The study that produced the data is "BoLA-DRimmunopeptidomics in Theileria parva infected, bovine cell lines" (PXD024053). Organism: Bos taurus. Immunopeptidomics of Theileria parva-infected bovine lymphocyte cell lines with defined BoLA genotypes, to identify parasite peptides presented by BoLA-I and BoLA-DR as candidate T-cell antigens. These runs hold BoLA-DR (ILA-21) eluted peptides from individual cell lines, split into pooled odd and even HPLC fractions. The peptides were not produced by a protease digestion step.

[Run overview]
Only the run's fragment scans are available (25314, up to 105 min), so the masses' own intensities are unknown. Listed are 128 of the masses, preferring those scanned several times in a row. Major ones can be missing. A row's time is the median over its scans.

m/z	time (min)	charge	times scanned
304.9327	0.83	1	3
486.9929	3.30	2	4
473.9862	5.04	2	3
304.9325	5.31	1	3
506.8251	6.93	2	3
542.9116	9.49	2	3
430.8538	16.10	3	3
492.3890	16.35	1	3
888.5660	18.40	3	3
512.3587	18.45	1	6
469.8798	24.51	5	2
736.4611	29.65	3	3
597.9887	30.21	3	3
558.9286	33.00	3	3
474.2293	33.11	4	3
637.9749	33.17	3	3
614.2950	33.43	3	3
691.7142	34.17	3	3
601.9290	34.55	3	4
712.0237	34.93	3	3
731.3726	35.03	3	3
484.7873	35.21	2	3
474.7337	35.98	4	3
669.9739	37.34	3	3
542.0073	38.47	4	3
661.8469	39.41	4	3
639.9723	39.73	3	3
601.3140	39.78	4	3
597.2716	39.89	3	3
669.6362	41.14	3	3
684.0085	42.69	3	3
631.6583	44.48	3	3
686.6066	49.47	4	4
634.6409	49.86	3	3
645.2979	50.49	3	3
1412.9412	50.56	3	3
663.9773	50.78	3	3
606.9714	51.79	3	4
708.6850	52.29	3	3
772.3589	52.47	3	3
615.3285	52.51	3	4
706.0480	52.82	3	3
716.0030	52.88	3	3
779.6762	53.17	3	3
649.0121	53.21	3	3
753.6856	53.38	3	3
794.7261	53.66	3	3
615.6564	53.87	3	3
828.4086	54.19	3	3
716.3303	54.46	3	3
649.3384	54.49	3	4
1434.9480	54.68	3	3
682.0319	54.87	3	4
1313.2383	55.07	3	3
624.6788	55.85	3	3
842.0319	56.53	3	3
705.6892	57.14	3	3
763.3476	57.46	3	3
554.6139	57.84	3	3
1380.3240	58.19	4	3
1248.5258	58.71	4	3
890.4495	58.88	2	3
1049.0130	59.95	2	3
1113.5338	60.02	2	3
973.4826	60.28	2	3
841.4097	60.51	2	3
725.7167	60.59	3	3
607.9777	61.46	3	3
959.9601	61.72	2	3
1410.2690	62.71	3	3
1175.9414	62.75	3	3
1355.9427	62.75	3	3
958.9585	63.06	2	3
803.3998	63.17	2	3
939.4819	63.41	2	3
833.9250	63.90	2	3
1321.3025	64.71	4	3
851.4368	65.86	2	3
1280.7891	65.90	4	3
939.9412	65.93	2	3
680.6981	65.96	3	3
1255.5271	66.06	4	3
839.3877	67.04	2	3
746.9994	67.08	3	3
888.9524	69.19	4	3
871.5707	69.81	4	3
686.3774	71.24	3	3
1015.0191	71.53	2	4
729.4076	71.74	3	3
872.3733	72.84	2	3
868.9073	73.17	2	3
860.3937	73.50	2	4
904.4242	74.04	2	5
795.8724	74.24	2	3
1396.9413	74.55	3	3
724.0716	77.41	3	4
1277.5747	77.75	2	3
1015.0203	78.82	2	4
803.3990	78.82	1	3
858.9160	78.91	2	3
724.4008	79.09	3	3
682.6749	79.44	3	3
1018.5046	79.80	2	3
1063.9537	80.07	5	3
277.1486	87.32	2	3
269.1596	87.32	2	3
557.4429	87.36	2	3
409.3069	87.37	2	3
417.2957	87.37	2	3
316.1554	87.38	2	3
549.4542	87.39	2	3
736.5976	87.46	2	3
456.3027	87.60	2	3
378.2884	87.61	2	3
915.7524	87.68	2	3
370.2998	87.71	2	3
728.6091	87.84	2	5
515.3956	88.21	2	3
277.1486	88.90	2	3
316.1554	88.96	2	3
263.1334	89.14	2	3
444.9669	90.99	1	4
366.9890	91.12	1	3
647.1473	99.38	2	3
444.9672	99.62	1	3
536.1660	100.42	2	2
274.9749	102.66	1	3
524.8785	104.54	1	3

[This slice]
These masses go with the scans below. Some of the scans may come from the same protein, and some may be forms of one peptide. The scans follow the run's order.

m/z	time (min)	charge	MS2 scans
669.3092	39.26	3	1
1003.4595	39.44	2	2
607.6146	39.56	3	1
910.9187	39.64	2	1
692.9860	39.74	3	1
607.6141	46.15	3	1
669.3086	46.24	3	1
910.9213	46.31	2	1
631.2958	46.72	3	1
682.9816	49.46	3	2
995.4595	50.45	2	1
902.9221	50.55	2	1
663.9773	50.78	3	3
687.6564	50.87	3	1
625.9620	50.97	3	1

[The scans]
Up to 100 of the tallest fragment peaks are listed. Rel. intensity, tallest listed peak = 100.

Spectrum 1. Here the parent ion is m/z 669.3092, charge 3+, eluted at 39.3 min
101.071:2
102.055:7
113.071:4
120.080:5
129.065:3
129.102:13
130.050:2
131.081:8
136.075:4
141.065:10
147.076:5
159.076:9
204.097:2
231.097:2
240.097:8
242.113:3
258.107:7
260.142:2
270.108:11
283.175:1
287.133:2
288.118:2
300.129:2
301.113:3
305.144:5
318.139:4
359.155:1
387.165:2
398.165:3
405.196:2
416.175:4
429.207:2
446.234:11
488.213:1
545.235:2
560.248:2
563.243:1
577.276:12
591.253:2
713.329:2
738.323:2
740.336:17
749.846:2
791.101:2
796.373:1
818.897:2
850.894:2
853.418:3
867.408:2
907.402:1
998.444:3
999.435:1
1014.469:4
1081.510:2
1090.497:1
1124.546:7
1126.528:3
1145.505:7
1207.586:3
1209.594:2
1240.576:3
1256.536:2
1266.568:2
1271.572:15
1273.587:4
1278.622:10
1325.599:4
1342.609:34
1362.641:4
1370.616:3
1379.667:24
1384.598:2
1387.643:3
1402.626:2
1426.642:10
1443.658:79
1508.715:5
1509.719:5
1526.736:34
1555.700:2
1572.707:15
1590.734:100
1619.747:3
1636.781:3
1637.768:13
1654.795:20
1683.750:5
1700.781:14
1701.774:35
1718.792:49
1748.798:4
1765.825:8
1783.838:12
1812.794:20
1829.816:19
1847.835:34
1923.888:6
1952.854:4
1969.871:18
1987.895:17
Hits:
- GTEQFTAM(ox)RDLYMKNGQ, very strong, 99%
Matched peaks: 147.076: y1+, 204.097: y2+, 318.139: y3+, 446.234: y4+, 577.276: y5+, 740.336: y6+, 853.418: y7+, 1124.546: y9+, 1271.572: y10+, 1342.609: y11+, 1443.658: y12+, 1590.734: y13+, 1718.792: y14+, 1847.835: y15+, 159.076: b2+, 288.118: b3+, 416.175: b4+, 563.243: b5+, 1266.568: b11+, 129.065: y1-H2O+, 130.050: y1-NH3+, 300.129: y3-H2O+, 301.113: y3-NH3+, 429.207: y4-NH3+, 560.248: y5-NH3+, 1207.586: y10-CH4SO+, 1278.622: y11-CH4SO+, 1325.599: y11-NH3+, 1379.667: y12-CH4SO+, 1426.642: y12-NH3+, 713.329: y12-H2O++, 1526.736: y13-CH4SO+, 1654.795: y14-CH4SO+, 1700.781: y14-H2O+, 1701.774: y14-NH3+, 850.894: y14-H2O++, 1783.838: y15-CH4SO+, 1829.816: y15-H2O+, 141.065: b2-H2O+, 270.108: b3-H2O+, 398.165: b4-H2O+, 545.235: b5-H2O+, 131.081: a2+, 231.097: int TE, 240.097: int EQ-H2O, 258.107: int EQ, 260.142: int MK, 359.155: int TEQ, 101.071: Q immonium, 102.055: E immonium, 120.080: F immonium, 136.075: Y immonium

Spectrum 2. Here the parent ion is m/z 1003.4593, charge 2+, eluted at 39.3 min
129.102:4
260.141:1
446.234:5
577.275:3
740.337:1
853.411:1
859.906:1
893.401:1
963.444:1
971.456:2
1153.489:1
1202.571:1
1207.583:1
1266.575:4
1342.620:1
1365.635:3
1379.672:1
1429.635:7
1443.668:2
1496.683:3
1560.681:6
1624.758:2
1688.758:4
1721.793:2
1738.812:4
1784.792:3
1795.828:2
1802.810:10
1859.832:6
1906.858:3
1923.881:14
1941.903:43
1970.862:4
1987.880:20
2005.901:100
The same neutral mass as scan 1, at another charge and at about the same time. The peaks in common include scan 1's b11+, y4+, y5+, y6+, y11+ and y12+.
Hits:
- GTEQFTAM(ox)RDLYMKNGQ, very strong, 99%
Matched peaks: 446.234: y4+, 577.275: y5+, 740.337: y6+, 1342.620: y11+, 1443.668: y12+, 859.906: y14++, 1153.489: b10+, 1266.575: b11+, 1429.635: b12+, 1560.681: b13+, 1688.758: b14+, 1802.810: b15+, 1859.832: b16+, 1207.583: y10-CH4SO+, 1379.672: y12-CH4SO+, 1202.571: b11-CH4SO+, 1365.635: b12-CH4SO+, 1496.683: b13-CH4SO+, 1738.812: b15-CH4SO+, 1784.792: b15-H2O+, 893.401: b15-NH3++, 1795.828: b16-CH4SO+, 971.456: precursor-CH4SO++, 2005.901: precursor+

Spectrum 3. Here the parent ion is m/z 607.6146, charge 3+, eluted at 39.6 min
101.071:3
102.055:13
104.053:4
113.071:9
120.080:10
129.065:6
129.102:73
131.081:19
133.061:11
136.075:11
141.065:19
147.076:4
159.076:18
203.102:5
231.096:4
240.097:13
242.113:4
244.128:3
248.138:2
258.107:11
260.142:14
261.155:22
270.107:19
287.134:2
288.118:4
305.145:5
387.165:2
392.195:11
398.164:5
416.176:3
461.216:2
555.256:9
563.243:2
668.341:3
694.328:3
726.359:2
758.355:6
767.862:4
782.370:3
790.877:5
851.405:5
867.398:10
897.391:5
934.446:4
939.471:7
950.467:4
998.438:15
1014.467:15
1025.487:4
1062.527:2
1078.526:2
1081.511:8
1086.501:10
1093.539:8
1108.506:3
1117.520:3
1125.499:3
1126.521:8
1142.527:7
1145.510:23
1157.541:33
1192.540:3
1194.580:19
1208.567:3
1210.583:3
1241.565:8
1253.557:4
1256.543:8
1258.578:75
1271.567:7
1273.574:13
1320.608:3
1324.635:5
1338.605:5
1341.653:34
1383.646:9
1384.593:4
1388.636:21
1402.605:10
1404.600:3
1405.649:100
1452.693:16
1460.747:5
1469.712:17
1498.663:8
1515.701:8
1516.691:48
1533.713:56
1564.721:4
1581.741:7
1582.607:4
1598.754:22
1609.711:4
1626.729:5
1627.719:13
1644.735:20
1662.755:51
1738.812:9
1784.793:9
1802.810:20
Compared with scan 2, this peptide measures about 185.08 Da lighter. Moved by the same mass: that scan's y4+ to 261.155 (y2+ here), y5+ to 392.195 (y3+ here), y6+ to 555.256 (y4+ here), y11+ to 1157.541 (y9+ here), y12+ to 1258.578 (y10+ here).
Hits:
- GTEQFTAM(ox)RDLYMKN, very strong, 99%
Matched peaks: 133.061: y1+, 261.155: y2+, 131.081: y2++, 392.195: y3+, 555.256: y4+, 668.341: y5+, 939.471: y7+, 1086.501: y8+, 1157.541: y9+, 1258.578: y10+, 1405.649: y11+, 1533.713: y12+, 1662.755: y13+, 159.076: b2+, 288.118: b3+, 416.176: b4+, 563.243: b5+, 244.128: y2-NH3+, 1093.539: y9-CH4SO+, 1241.565: y10-NH3+, 1341.653: y11-CH4SO+, 1388.636: y11-NH3+, 694.328: y11-H2O++, 1469.712: y12-CH4SO+, 1515.701: y12-H2O+, 1516.691: y12-NH3+, 758.355: y12-H2O++, 1598.754: y13-CH4SO+, 1644.735: y13-H2O+, 141.065: b2-H2O+, 270.107: b3-H2O+, 398.164: b4-H2O+, 203.102: int TE-CO, 231.096: int TE, 240.097: int EQ-H2O, 258.107: int EQ, 260.142: int MK, 101.071: Q immonium, 102.055: E immonium, 104.053: M immonium, 120.080: F immonium, 136.075: Y immonium

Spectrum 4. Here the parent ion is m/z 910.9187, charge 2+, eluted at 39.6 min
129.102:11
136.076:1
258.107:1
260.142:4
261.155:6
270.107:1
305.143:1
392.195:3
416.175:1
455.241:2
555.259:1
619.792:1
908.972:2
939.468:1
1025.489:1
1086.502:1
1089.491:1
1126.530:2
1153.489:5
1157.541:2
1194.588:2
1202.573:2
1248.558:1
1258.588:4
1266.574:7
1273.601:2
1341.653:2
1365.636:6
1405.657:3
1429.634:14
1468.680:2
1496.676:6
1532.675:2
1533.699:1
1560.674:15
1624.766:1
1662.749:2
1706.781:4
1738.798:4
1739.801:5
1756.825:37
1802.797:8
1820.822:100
Same neutral mass as scan 3, in a different charge state and at about the same time. Recurring here: that scan's y4+, y7+, y8+, y9+, y10+, y11+, y12+ and y13+.
Hits:
- GTEQFTAM(ox)RDLYMKN, very strong, 99%
Matched peaks: 261.155: y2+, 392.195: y3+, 555.259: y4+, 939.468: y7+, 1086.502: y8+, 1157.541: y9+, 1258.588: y10+, 1405.657: y11+, 1533.699: y12+, 1662.749: y13+, 416.175: b4+, 1153.489: b10+, 1266.574: b11+, 1429.634: b12+, 1560.674: b13+, 1194.588: y10-CH4SO+, 1341.653: y11-CH4SO+, 270.107: b3-H2O+, 1089.491: b10-CH4SO+, 1202.573: b11-CH4SO+, 1248.558: b11-H2O+, 1365.636: b12-CH4SO+, 1496.676: b13-CH4SO+, 1624.766: b14-CH4SO+, 1532.675: a13+, 1820.822: precursor+, 136.076: Y immonium

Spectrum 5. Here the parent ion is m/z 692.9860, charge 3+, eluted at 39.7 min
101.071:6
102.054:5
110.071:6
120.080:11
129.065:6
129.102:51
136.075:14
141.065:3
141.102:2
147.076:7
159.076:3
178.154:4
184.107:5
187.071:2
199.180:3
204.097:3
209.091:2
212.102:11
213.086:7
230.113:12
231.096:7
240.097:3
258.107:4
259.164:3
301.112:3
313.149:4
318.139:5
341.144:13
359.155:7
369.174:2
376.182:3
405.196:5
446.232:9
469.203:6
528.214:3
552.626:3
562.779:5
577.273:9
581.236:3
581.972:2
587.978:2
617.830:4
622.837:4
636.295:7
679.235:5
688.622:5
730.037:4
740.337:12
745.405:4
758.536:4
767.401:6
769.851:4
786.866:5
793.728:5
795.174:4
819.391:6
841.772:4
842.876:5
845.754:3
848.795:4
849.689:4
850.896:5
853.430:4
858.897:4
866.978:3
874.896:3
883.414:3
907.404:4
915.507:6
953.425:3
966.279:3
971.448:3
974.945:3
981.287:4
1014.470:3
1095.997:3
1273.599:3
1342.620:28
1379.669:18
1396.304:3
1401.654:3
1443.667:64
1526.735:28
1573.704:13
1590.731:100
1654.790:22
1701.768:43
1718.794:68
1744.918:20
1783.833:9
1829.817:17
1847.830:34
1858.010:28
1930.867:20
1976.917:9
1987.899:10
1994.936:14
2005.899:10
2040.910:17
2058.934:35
Compared with scan 1, the neutral mass is about 71.03 Da heavier. The peaks in common include that scan's y4+, y5+, y6+, y11+, y12+, y13+, y14+ and y15+. Shifted by that mass: that scan's b2+ to 230.113 (b3+ here), b3+ to 359.155 (b4+ here).
Hits:
- AGTEQFTAM(ox)RDLYMKNGQ, very strong, 99%
Matched peaks: 147.076: y1+, 204.097: y2+, 318.139: y3+, 446.232: y4+, 577.273: y5+, 740.337: y6+, 562.779: y9++, 636.295: y10++, 1342.620: y11+, 1443.667: y12+, 1590.731: y13+, 1718.794: y14+, 1847.830: y15+, 974.945: y16++, 2005.899: y17+, 129.065: b2+, 230.113: b3+, 359.155: b4+, 1930.867: b17+, 187.071: y2-NH3+, 301.112: y3-NH3+, 1379.669: y12-CH4SO+, 1526.735: y13-CH4SO+, 1573.704: y13-NH3+, 786.866: y13-H2O++, 1654.790: y14-CH4SO+, 1701.768: y14-NH3+, 850.896: y14-H2O++, 1783.833: y15-CH4SO+, 1829.817: y15-H2O+, 1987.899: y17-H2O+, 212.102: b3-H2O+, 341.144: b4-H2O+, 469.203: b5-H2O+, 101.071: a2+, 141.065: int GT-H2O, 159.076: int GT, 213.086: int TE-H2O, 231.096: int TE, 240.097: int EQ-H2O, 258.107: int EQ, 102.054: E immonium, 120.080: F immonium, 136.075: Y immonium

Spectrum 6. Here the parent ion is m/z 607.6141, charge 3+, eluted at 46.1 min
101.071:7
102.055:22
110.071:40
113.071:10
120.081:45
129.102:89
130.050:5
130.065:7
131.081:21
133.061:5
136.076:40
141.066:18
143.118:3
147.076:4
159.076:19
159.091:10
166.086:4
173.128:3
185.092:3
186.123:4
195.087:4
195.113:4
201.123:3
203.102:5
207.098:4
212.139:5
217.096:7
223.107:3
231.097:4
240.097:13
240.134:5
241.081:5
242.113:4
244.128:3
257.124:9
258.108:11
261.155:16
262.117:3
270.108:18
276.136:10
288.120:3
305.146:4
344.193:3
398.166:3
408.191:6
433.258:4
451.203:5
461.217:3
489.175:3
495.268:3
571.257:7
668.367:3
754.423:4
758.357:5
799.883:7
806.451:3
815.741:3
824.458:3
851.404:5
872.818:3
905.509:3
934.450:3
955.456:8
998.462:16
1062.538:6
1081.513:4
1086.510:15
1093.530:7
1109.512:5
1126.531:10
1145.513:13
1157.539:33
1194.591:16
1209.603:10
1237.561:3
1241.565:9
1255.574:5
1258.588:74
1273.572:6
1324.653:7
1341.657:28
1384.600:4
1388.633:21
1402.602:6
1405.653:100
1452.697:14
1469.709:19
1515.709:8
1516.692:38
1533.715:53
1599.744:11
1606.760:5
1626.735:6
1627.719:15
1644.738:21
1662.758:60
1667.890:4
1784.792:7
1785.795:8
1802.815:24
The same precursor as scan 3, but 7 min later. A modification may sit on another residue here, which would move the fragments between the two sites. The peaks in common include scan 3's y2+, y2++, y8+, y9+, y10+, y11+, y12+ and y13+.
Hits:
- GTEQFTAMRDLYM(ox)KN, very strong, 99%
Matched peaks: 133.061: y1+, 261.155: y2+, 131.081: y2++, 408.191: y3+, 571.257: y4+, 955.456: y7+, 1086.510: y8+, 1157.539: y9+, 1258.588: y10+, 1405.653: y11+, 1533.715: y12+, 1662.758: y13+, 159.076: b2+, 288.120: b3+, 244.128: y2-NH3+, 344.193: y3-CH4SO+, 1194.591: y10-CH4SO+, 1241.565: y10-NH3+, 1341.657: y11-CH4SO+, 1388.633: y11-NH3+, 1469.709: y12-CH4SO+, 1515.709: y12-H2O+, 1516.692: y12-NH3+, 758.357: y12-H2O++, 1644.738: y13-H2O+, 141.066: b2-H2O+, 270.108: b3-H2O+, 398.166: b4-H2O+, 203.102: int TE-CO, 231.097: int TE, 240.097: int EQ-H2O, 258.108: int EQ, 276.136: int QF, 451.203: int FTAM, 101.071: Q immonium, 102.055: E immonium, 120.081: F immonium, 136.076: Y immonium

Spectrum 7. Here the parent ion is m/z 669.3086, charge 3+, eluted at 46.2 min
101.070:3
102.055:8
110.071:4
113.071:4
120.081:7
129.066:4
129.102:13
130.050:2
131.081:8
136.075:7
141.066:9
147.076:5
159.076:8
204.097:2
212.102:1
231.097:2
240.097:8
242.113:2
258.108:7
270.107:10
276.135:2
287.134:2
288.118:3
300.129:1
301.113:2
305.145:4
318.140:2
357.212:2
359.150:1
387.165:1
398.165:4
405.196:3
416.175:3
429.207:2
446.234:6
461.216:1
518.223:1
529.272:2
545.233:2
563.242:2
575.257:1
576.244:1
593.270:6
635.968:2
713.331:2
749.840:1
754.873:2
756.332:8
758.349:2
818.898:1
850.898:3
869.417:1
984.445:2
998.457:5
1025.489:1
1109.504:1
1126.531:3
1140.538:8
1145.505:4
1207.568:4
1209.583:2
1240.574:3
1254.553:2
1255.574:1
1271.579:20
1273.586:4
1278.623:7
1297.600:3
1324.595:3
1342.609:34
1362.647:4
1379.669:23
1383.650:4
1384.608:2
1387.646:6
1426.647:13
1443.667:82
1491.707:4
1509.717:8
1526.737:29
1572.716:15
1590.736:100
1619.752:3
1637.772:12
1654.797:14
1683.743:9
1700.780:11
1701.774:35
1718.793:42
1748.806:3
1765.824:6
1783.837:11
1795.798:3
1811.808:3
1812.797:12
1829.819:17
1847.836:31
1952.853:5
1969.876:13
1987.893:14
Same neutral mass as scan 2, in a different charge state, but 7 min later. A modification may sit on another residue here, which would move the fragments between the two sites. Shared peaks include that scan's y4+, y11+ and y12+.
Hits:
- GTEQFTAMRDLYM(ox)KNGQ, very strong, 99%
Matched peaks: 147.076: y1+, 204.097: y2+, 318.140: y3+, 446.234: y4+, 593.270: y5+, 756.332: y6+, 869.417: y7+, 984.445: y8+, 1140.538: y9+, 1271.579: y10+, 1342.609: y11+, 1443.667: y12+, 1590.736: y13+, 1718.793: y14+, 1847.836: y15+, 159.076: b2+, 288.118: b3+, 416.175: b4+, 563.242: b5+, 129.066: y1-H2O+, 130.050: y1-NH3+, 300.129: y3-H2O+, 301.113: y3-NH3+, 429.207: y4-NH3+, 529.272: y5-CH4SO+, 576.244: y5-NH3+, 1254.553: y10-NH3+, 1278.623: y11-CH4SO+, 1379.669: y12-CH4SO+, 1426.647: y12-NH3+, 713.331: y12-H2O++, 1526.737: y13-CH4SO+, 1572.716: y13-H2O+, 1654.797: y14-CH4SO+, 1700.780: y14-H2O+, 1701.774: y14-NH3+, 850.898: y14-H2O++, 1783.837: y15-CH4SO+, 1829.819: y15-H2O+, 141.066: b2-H2O+, 270.107: b3-H2O+, 398.165: b4-H2O+, 545.233: b5-H2O+, 131.081: a2+, 231.097: int TE, 240.097: int EQ-H2O, 258.108: int EQ, 276.135: int QF, 101.070: Q immonium, 102.055: E immonium, 120.081: F immonium, 136.075: Y immonium

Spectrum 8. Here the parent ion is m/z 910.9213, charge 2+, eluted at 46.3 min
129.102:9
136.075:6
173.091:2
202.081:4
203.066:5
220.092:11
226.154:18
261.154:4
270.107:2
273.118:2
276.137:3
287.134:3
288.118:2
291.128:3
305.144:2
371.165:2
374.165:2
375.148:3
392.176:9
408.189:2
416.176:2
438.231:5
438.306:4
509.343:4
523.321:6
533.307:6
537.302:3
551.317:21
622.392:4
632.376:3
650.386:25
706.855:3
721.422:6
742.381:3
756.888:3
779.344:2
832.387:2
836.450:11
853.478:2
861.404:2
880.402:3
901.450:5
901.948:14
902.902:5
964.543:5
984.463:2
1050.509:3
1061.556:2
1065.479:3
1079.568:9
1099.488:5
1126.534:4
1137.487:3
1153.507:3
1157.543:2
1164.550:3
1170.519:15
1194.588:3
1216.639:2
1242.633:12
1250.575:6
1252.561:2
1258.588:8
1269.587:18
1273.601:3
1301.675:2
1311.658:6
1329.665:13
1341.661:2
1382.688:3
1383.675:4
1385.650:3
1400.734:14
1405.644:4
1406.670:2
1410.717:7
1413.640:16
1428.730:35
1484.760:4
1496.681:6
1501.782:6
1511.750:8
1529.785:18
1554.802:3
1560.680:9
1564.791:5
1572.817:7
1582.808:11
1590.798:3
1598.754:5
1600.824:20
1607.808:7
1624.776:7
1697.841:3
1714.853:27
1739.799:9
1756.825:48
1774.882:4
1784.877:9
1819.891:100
The same precursor as scan 4, but 7 min later. A modification may sit on another residue here, which would move the fragments between the two sites. Shared peaks include that scan's b4+, b13+, y2+, y9+, y10+ and y11+.
Hits:
- GTEQFTAMRDLYM(ox)KN, strong, 90%
Matched peaks: 261.154: y2+, 408.189: y3+, 1157.543: y9+, 1258.588: y10+, 1405.644: y11+, 288.118: b3+, 416.176: b4+, 1137.487: b10+, 1250.575: b11+, 1413.640: b12+, 1560.680: b13+, 1194.588: y10-CH4SO+, 1341.661: y11-CH4SO+, 1598.754: y13-CH4SO+, 270.107: b3-H2O+, 1496.681: b13-CH4SO+, 1624.776: b14-CH4SO+, 1385.650: a12+, 136.075: Y immonium

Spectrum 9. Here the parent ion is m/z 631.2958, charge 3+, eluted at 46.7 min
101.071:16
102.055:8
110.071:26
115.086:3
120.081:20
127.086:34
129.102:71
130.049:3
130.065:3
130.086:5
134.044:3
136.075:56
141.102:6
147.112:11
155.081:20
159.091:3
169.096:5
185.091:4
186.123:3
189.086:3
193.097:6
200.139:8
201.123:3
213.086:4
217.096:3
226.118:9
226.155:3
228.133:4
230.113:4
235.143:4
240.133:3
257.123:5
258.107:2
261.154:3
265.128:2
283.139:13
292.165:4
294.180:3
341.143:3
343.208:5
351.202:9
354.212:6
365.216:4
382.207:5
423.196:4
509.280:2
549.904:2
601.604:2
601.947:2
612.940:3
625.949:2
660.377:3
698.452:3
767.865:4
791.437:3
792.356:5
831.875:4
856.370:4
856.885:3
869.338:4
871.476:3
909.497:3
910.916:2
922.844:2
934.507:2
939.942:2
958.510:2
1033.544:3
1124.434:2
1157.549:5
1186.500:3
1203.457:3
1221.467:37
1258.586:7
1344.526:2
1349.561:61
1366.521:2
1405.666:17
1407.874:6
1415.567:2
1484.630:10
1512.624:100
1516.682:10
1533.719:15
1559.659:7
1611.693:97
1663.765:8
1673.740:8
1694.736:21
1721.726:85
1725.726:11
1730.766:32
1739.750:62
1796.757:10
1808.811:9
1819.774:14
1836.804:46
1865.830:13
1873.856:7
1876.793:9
Against scan 8, this peptide measures about 71.04 Da heavier. Shared peaks include scan 8's y2+, y9+, y10+ and y11+.
Hits:
- AGTEQFTAMRDLYM(ox)KN, moderate, 65%
- AGTEQFTAM(ox)RDLYMKN, very weak, 20%
These differ only in where the modification sits.
Matched peaks (top candidate): 261.154: y2+, 1157.549: y9+, 1258.586: y10+, 1405.666: y11+, 1533.719: y12+, 831.875: y13++, 910.916: y15++, 230.113: b3+, 1516.682: y12-NH3+, 341.143: b4-H2O+, 101.071: a2+, 102.055: E immonium, 120.081: F immonium, 136.075: Y immonium

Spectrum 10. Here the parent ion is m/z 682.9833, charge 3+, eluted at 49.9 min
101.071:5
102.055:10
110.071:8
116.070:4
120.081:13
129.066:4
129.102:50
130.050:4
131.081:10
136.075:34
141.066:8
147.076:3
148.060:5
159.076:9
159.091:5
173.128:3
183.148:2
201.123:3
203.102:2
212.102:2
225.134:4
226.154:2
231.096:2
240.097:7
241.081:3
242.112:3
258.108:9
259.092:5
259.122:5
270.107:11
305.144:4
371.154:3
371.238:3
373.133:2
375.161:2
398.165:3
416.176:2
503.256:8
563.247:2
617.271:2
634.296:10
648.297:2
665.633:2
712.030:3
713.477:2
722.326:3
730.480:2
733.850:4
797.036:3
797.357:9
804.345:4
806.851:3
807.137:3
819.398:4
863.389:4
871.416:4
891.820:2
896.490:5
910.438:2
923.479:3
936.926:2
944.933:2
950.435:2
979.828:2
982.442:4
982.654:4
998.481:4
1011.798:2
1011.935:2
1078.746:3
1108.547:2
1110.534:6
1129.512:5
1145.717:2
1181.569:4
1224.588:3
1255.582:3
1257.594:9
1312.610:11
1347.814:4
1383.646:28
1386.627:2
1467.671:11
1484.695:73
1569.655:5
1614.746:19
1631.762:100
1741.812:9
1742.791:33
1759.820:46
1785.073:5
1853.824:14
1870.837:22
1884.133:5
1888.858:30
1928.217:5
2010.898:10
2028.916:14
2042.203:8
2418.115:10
Compared with scan 1, this peptide measures about 41.02 Da heavier. The peaks in common include scan 1's b2+, b4+ and b5+. Shifted by that mass: that scan's y10+ to 1312.610 (y11+ here), y11+ to 1383.646 (y12+ here), y12+ to 1484.695 (y13+ here), y13+ to 1631.762 (y14+ here), y14+ to 1759.820 (y15+ here).
Hits:
- GTEQFTAMRDLYMKNGQG, very strong, 99%
Matched peaks: 375.161: y4+, 503.256: y5+, 634.296: y6+, 797.357: y7+, 910.438: y8+, 1181.569: y10+, 1312.610: y11+, 1383.646: y12+, 1484.695: y13+, 1631.762: y14+, 1759.820: y15+, 1888.858: y16+, 944.933: y16++, 159.076: b2+, 416.176: b4+, 563.247: b5+, 617.271: y6-NH3+, 648.297: y11-NH3++, 1467.671: y13-NH3+, 733.850: y13-H2O++, 1614.746: y14-NH3+, 1741.812: y15-H2O+, 1742.791: y15-NH3+, 871.416: y15-H2O++, 1870.837: y16-H2O+, 141.066: b2-H2O+, 270.107: b3-H2O+, 398.165: b4-H2O+, 131.081: a2+, 203.102: int TE-CO, 231.096: int TE, 240.097: int EQ-H2O, 258.108: int EQ, 101.071: Q immonium, 102.055: E immonium, 120.081: F immonium, 136.075: Y immonium

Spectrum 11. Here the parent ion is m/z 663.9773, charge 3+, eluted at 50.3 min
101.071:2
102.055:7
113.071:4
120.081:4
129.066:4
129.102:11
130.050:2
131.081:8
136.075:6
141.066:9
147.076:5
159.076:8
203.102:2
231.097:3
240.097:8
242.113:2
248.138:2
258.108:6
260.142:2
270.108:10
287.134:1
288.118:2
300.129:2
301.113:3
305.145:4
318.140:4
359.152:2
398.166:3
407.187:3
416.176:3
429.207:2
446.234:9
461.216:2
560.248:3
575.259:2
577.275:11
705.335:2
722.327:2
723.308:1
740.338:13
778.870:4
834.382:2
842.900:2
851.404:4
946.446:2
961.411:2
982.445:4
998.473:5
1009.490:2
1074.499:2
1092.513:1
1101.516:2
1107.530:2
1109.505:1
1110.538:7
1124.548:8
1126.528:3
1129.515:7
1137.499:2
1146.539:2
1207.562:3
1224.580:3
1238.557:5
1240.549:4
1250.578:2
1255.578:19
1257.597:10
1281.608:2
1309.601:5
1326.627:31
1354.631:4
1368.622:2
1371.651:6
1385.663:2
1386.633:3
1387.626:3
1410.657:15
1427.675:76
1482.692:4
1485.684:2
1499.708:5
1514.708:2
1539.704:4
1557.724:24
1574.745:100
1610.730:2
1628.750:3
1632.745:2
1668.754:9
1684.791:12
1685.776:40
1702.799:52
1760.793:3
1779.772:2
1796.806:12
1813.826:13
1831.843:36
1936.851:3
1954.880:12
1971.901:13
Compared with scan 7, the neutral mass is about 15.99 Da lighter. The peaks in common include scan 7's b2+, b3+, b4+, y1+, y3+ and y4+. Moved by the same mass: scan 7's y5+ to 577.275, y6+ to 740.338, y9+ to 1124.548, y10+ to 1255.578, y11+ to 1326.627.
Hits:
- GTEQFTAMRDLYMKNGQ, very strong, 99%
Matched peaks: 147.076: y1+, 318.140: y3+, 446.234: y4+, 577.275: y5+, 740.338: y6+, 1124.548: y9+, 1255.578: y10+, 1326.627: y11+, 1427.675: y12+, 1574.745: y13+, 1702.799: y14+, 1831.843: y15+, 159.076: b2+, 288.118: b3+, 416.176: b4+, 1137.499: b10+, 1250.578: b11+, 129.066: y1-H2O+, 130.050: y1-NH3+, 300.129: y3-H2O+, 301.113: y3-NH3+, 429.207: y4-NH3+, 560.248: y5-NH3+, 723.308: y6-NH3+, 1107.530: y9-NH3+, 1238.557: y10-NH3+, 1309.601: y11-NH3+, 1410.657: y12-NH3+, 705.335: y12-H2O++, 1557.724: y13-NH3+, 778.870: y13-H2O++, 1684.791: y14-H2O+, 1685.776: y14-NH3+, 842.900: y14-H2O++, 1813.826: y15-H2O+, 141.066: b2-H2O+, 270.108: b3-H2O+, 398.166: b4-H2O+, 131.081: a2+, 1109.505: a10+, 203.102: int TE-CO, 231.097: int TE, 240.097: int EQ-H2O, 258.108: int EQ, 260.142: int MK, 101.071: Q immonium, 102.055: E immonium, 120.081: F immonium, 136.075: Y immonium

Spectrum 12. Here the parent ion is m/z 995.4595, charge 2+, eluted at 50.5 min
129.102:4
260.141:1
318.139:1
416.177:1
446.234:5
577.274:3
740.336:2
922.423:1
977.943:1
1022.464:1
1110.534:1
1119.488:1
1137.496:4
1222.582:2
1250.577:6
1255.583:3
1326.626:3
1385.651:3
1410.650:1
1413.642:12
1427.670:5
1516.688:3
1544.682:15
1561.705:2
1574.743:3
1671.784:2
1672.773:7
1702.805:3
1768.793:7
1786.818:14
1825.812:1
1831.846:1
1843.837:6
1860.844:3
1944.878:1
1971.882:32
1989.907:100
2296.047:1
The same neutral mass as scan 11, in a different charge state and at about the same time. Shared peaks include scan 11's y5+, y6+, y10+, y11+, y12+, y13+, y14+ and y15+.
Hits:
- GTEQFTAMRDLYMKNGQ, very strong, 99%
Matched peaks: 318.139: y3+, 446.234: y4+, 577.274: y5+, 740.336: y6+, 1255.583: y10+, 1326.626: y11+, 1427.670: y12+, 1574.743: y13+, 1702.805: y14+, 1831.846: y15+, 416.177: b4+, 1022.464: b9+, 1137.496: b10+, 1250.577: b11+, 1413.642: b12+, 1544.682: b13+, 1672.773: b14+, 1786.818: b15+, 1843.837: b16+, 922.423: b16++, 1410.650: y12-NH3+, 1119.488: b10-H2O+, 1768.793: b15-H2O+, 1222.582: a11+, 1385.651: a12+, 1516.688: a13+, 1989.907: precursor+, 260.141: int MK

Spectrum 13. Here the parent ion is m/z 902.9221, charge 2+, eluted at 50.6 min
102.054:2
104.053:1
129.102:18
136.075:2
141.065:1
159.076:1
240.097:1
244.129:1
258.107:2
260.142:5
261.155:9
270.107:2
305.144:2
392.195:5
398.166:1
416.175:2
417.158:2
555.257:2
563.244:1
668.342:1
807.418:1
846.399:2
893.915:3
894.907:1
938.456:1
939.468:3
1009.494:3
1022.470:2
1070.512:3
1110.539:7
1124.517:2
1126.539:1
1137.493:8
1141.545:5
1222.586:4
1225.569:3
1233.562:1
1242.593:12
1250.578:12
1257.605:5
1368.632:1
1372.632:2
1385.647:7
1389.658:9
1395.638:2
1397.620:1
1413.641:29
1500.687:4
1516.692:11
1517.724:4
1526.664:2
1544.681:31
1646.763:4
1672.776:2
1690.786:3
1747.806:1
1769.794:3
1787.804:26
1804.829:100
Against scan 6, this peptide measures about 15.99 Da lighter. Shared peaks include scan 6's b2+ and y2+. Shifted by that mass: that scan's y3+ to 392.195, y4+ to 555.257, y7+ to 939.468, y8+ to 1070.512, y9+ to 1141.545.
Hits:
- GTEQFTAMRDLYMKN, very strong, 99%
Matched peaks: 261.155: y2+, 392.195: y3+, 555.257: y4+, 668.342: y5+, 939.468: y7+, 1070.512: y8+, 1141.545: y9+, 1242.593: y10+, 1389.658: y11+, 1517.724: y12+, 1646.763: y13+, 1747.806: y14+, 159.076: b2+, 416.175: b4+, 563.244: b5+, 1022.470: b9+, 1137.493: b10+, 1250.578: b11+, 1413.641: b12+, 1544.681: b13+, 1672.776: b14+, 244.129: y2-NH3+, 1124.517: y9-NH3+, 1225.569: y10-NH3+, 1372.632: y11-NH3+, 1500.687: y12-NH3+, 141.065: b2-H2O+, 270.107: b3-H2O+, 398.166: b4-H2O+, 1233.562: b11-NH3+, 1395.638: b12-H2O+, 1526.664: b13-H2O+, 1222.586: a11+, 1385.647: a12+, 1516.692: a13+, 893.915: precursor-H2O++, 1804.829: precursor+, 240.097: int EQ-H2O, 258.107: int EQ, 260.142: int MK, 102.054: E immonium, 104.053: M immonium, 136.075: Y immonium

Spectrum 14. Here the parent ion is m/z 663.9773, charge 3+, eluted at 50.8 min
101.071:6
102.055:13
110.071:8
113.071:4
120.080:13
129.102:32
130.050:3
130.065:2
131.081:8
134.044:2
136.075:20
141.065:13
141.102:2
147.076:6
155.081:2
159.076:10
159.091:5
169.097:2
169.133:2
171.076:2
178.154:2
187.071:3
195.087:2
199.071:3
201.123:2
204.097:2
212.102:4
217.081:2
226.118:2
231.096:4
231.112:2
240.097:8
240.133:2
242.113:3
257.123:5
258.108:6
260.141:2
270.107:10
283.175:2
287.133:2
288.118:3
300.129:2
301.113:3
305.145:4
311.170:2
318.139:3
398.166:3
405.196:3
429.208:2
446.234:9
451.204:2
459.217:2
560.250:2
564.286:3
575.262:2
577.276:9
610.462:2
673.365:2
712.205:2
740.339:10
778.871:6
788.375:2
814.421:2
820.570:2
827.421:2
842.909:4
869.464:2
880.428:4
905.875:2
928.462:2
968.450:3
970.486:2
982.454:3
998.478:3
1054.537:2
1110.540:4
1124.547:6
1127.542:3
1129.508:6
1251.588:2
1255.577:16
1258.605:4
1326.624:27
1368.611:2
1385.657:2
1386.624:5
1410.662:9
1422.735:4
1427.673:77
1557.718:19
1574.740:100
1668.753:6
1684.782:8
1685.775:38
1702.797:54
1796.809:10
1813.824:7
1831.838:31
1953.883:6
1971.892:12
The same precursor as scan 11 and at about the same time. Shared peaks include scan 11's y6+, y9+, y10+, y11+, y12+, y13+, y14+ and y15+.
Hits:
- GTEQFTAMRDLYMKNGQ, very strong, 99%
Matched peaks: 147.076: y1+, 204.097: y2+, 318.139: y3+, 446.234: y4+, 577.276: y5+, 740.339: y6+, 968.450: y8+, 1124.547: y9+, 1255.577: y10+, 1326.624: y11+, 1427.673: y12+, 1574.740: y13+, 1702.797: y14+, 1831.838: y15+, 159.076: b2+, 288.118: b3+, 130.050: y1-NH3+, 187.071: y2-NH3+, 300.129: y3-H2O+, 301.113: y3-NH3+, 429.208: y4-NH3+, 560.250: y5-NH3+, 1557.718: y13-NH3+, 778.871: y13-H2O++, 1684.782: y14-H2O+, 1685.775: y14-NH3+, 1813.824: y15-H2O+, 141.065: b2-H2O+, 270.107: b3-H2O+, 398.166: b4-H2O+, 131.081: a2+, 231.096: int TE, 240.097: int EQ-H2O, 258.108: int EQ, 260.141: int MK, 101.071: Q immonium, 102.055: E immonium, 120.080: F immonium, 136.075: Y immonium

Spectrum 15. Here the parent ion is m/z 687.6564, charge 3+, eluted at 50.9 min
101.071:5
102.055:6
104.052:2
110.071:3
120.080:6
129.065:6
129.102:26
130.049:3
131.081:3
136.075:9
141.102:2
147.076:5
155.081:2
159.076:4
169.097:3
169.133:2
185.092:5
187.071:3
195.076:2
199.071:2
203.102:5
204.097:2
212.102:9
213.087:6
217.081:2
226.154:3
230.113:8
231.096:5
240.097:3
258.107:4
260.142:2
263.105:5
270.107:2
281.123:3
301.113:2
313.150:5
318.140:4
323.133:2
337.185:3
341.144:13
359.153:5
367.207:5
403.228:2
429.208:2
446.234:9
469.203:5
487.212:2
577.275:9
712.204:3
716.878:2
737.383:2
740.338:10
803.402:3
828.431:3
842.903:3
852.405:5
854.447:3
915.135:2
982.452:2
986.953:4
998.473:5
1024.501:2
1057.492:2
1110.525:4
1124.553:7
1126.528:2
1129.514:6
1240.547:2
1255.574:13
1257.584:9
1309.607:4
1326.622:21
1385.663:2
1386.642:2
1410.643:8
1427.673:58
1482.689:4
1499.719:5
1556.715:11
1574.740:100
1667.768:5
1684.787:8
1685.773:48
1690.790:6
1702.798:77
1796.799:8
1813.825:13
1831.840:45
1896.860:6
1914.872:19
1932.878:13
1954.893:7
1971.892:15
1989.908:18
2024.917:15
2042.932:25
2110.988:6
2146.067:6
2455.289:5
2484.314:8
Compared with scan 5, this peptide measures about 15.99 Da lighter. Shared peaks include that scan's b3+, b4+, y1+, y2+, y3+, y4+, y5+ and y6+. Moved by the same mass: that scan's b17+ to 1914.872, y11+ to 1326.622, y12+ to 1427.673, y13+ to 1574.740, y14+ to 1702.798.
Hits:
- AGTEQFTAMRDLYMKNGQ, very strong, 99%
Matched peaks: 147.076: y1+, 204.097: y2+, 318.140: y3+, 446.234: y4+, 577.275: y5+, 740.338: y6+, 1124.553: y9+, 1326.622: y11+, 1427.673: y12+, 1574.740: y13+, 1702.798: y14+, 1831.840: y15+, 1932.878: y16+, 1989.908: y17+, 129.065: b2+, 230.113: b3+, 359.153: b4+, 487.212: b5+, 1914.872: b17+, 130.049: y1-NH3+, 187.071: y2-NH3+, 301.113: y3-NH3+, 429.208: y4-NH3+, 1309.607: y11-NH3+, 1410.643: y12-NH3+, 1556.715: y13-H2O+, 1684.787: y14-H2O+, 1685.773: y14-NH3+, 842.903: y14-H2O++, 1813.825: y15-H2O+, 1971.892: y17-H2O+, 986.953: y17-NH3++, 212.102: b3-H2O+, 341.144: b4-H2O+, 469.203: b5-H2O+, 1896.860: b17-H2O+, 101.071: a2+, 131.081: int GT-CO, 159.076: int GT, 203.102: int TE-CO, 213.087: int TE-H2O, 231.096: int TE, 240.097: int EQ-H2O, 258.107: int EQ, 260.142: int MK, 102.055: E immonium, 104.052: M immonium, 120.080: F immonium, 136.075: Y immonium

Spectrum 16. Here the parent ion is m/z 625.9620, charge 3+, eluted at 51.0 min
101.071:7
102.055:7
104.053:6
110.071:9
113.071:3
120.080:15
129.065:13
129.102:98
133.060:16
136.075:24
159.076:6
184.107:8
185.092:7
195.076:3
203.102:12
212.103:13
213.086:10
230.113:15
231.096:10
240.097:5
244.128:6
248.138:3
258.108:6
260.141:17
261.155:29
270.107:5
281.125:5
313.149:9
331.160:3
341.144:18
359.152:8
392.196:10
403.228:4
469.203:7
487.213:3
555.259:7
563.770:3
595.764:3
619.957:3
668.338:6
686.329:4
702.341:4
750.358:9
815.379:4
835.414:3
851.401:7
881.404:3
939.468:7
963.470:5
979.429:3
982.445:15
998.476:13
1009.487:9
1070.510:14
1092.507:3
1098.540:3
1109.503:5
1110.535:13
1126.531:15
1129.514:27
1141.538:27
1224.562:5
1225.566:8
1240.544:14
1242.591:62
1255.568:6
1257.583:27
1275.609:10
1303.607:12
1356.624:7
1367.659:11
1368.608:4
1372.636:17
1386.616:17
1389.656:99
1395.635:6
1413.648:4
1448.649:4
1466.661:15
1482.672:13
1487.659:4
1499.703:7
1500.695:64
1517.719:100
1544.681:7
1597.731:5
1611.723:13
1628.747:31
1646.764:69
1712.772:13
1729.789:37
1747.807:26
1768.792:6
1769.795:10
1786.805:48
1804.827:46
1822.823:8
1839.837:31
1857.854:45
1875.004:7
Against scan 13, this peptide measures about 71.03 Da heavier. Recurring here: scan 13's y7+, y8+, y9+, y10+, y11+, y12+, y13+ and y14+. Shifted by that mass: that scan's b2+ to 230.113 (b3+ here), b4+ to 487.213 (b5+ here).
Hits:
- AGTEQFTAMRDLYMKN, very strong, 99%
Matched peaks: 133.060: y1+, 261.155: y2+, 392.196: y3+, 555.259: y4+, 668.338: y5+, 939.468: y7+, 1070.510: y8+, 1141.538: y9+, 1242.591: y10+, 1389.656: y11+, 1517.719: y12+, 1646.764: y13+, 1747.807: y14+, 1804.827: y15+, 129.065: b2+, 230.113: b3+, 359.152: b4+, 487.213: b5+, 244.128: y2-NH3+, 1225.566: y10-NH3+, 1372.636: y11-NH3+, 686.329: y11-H2O++, 1499.703: y12-H2O+, 1500.695: y12-NH3+, 750.358: y12-H2O++, 1628.747: y13-H2O+, 815.379: y13-NH3++, 1729.789: y14-H2O+, 1786.805: y15-H2O+, 212.103: b3-H2O+, 341.144: b4-H2O+, 469.203: b5-H2O+, 595.764: b11-H2O++, 1303.607: b12-H2O+, 1466.661: b13-H2O+, 101.071: a2+, 331.160: a4+, 619.957: precursor-H2O+++, 159.076: int GT, 203.102: int TE-CO, 213.086: int TE-H2O, 231.096: int TE, 240.097: int EQ-H2O, 258.108: int EQ, 260.141: int MK, 102.055: E immonium, 104.053: M immonium, 120.080: F immonium, 136.075: Y immonium

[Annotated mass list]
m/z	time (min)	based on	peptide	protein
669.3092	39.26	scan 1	GTEQFTAM(ox)RDLYMKNGQ	RAP1A (or a close relative)
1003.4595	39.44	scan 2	GTEQFTAM(ox)RDLYMKNGQ	RAP1A (or a close relative)
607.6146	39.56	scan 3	GTEQFTAM(ox)RDLYMKN	RAP1A (or a close relative)
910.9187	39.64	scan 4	GTEQFTAM(ox)RDLYMKN	RAP1A (or a close relative)
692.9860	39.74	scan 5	AGTEQFTAM(ox)RDLYMKNGQ	RAP1A (or a close relative)
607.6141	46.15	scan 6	GTEQFTAMRDLYM(ox)KN	RAP1A (or a close relative)
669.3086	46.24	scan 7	GTEQFTAMRDLYM(ox)KNGQ	RAP1A (or a close relative)
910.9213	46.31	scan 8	GTEQFTAMRDLYM(ox)KN	RAP1A (or a close relative)
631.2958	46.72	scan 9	AGTEQFTAMRDLYM(ox)KN (site uncertain)	RAP1A (or a close relative)
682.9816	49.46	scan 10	GTEQFTAMRDLYMKNGQG	RAP1A (or a close relative)
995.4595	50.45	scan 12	GTEQFTAMRDLYMKNGQ	RAP1A (or a close relative)
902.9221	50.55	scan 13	GTEQFTAMRDLYMKN	RAP1A (or a close relative)
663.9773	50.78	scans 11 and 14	GTEQFTAMRDLYMKNGQ	RAP1A (or a close relative)
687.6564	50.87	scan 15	AGTEQFTAMRDLYMKNGQ	RAP1A (or a close relative)
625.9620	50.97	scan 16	AGTEQFTAMRDLYMKN	RAP1A (or a close relative)

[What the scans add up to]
- Scans 1, 2, 3, 4, 5, 6, 7, 8, 9, 10, 11, 12, 13, 14, 15 and 16: 5 peptides of Ras-related protein Rap-1A (RAP1A, P62833). These scans cover residues 59-77 of its 184 residues. Each could also come from a close relative.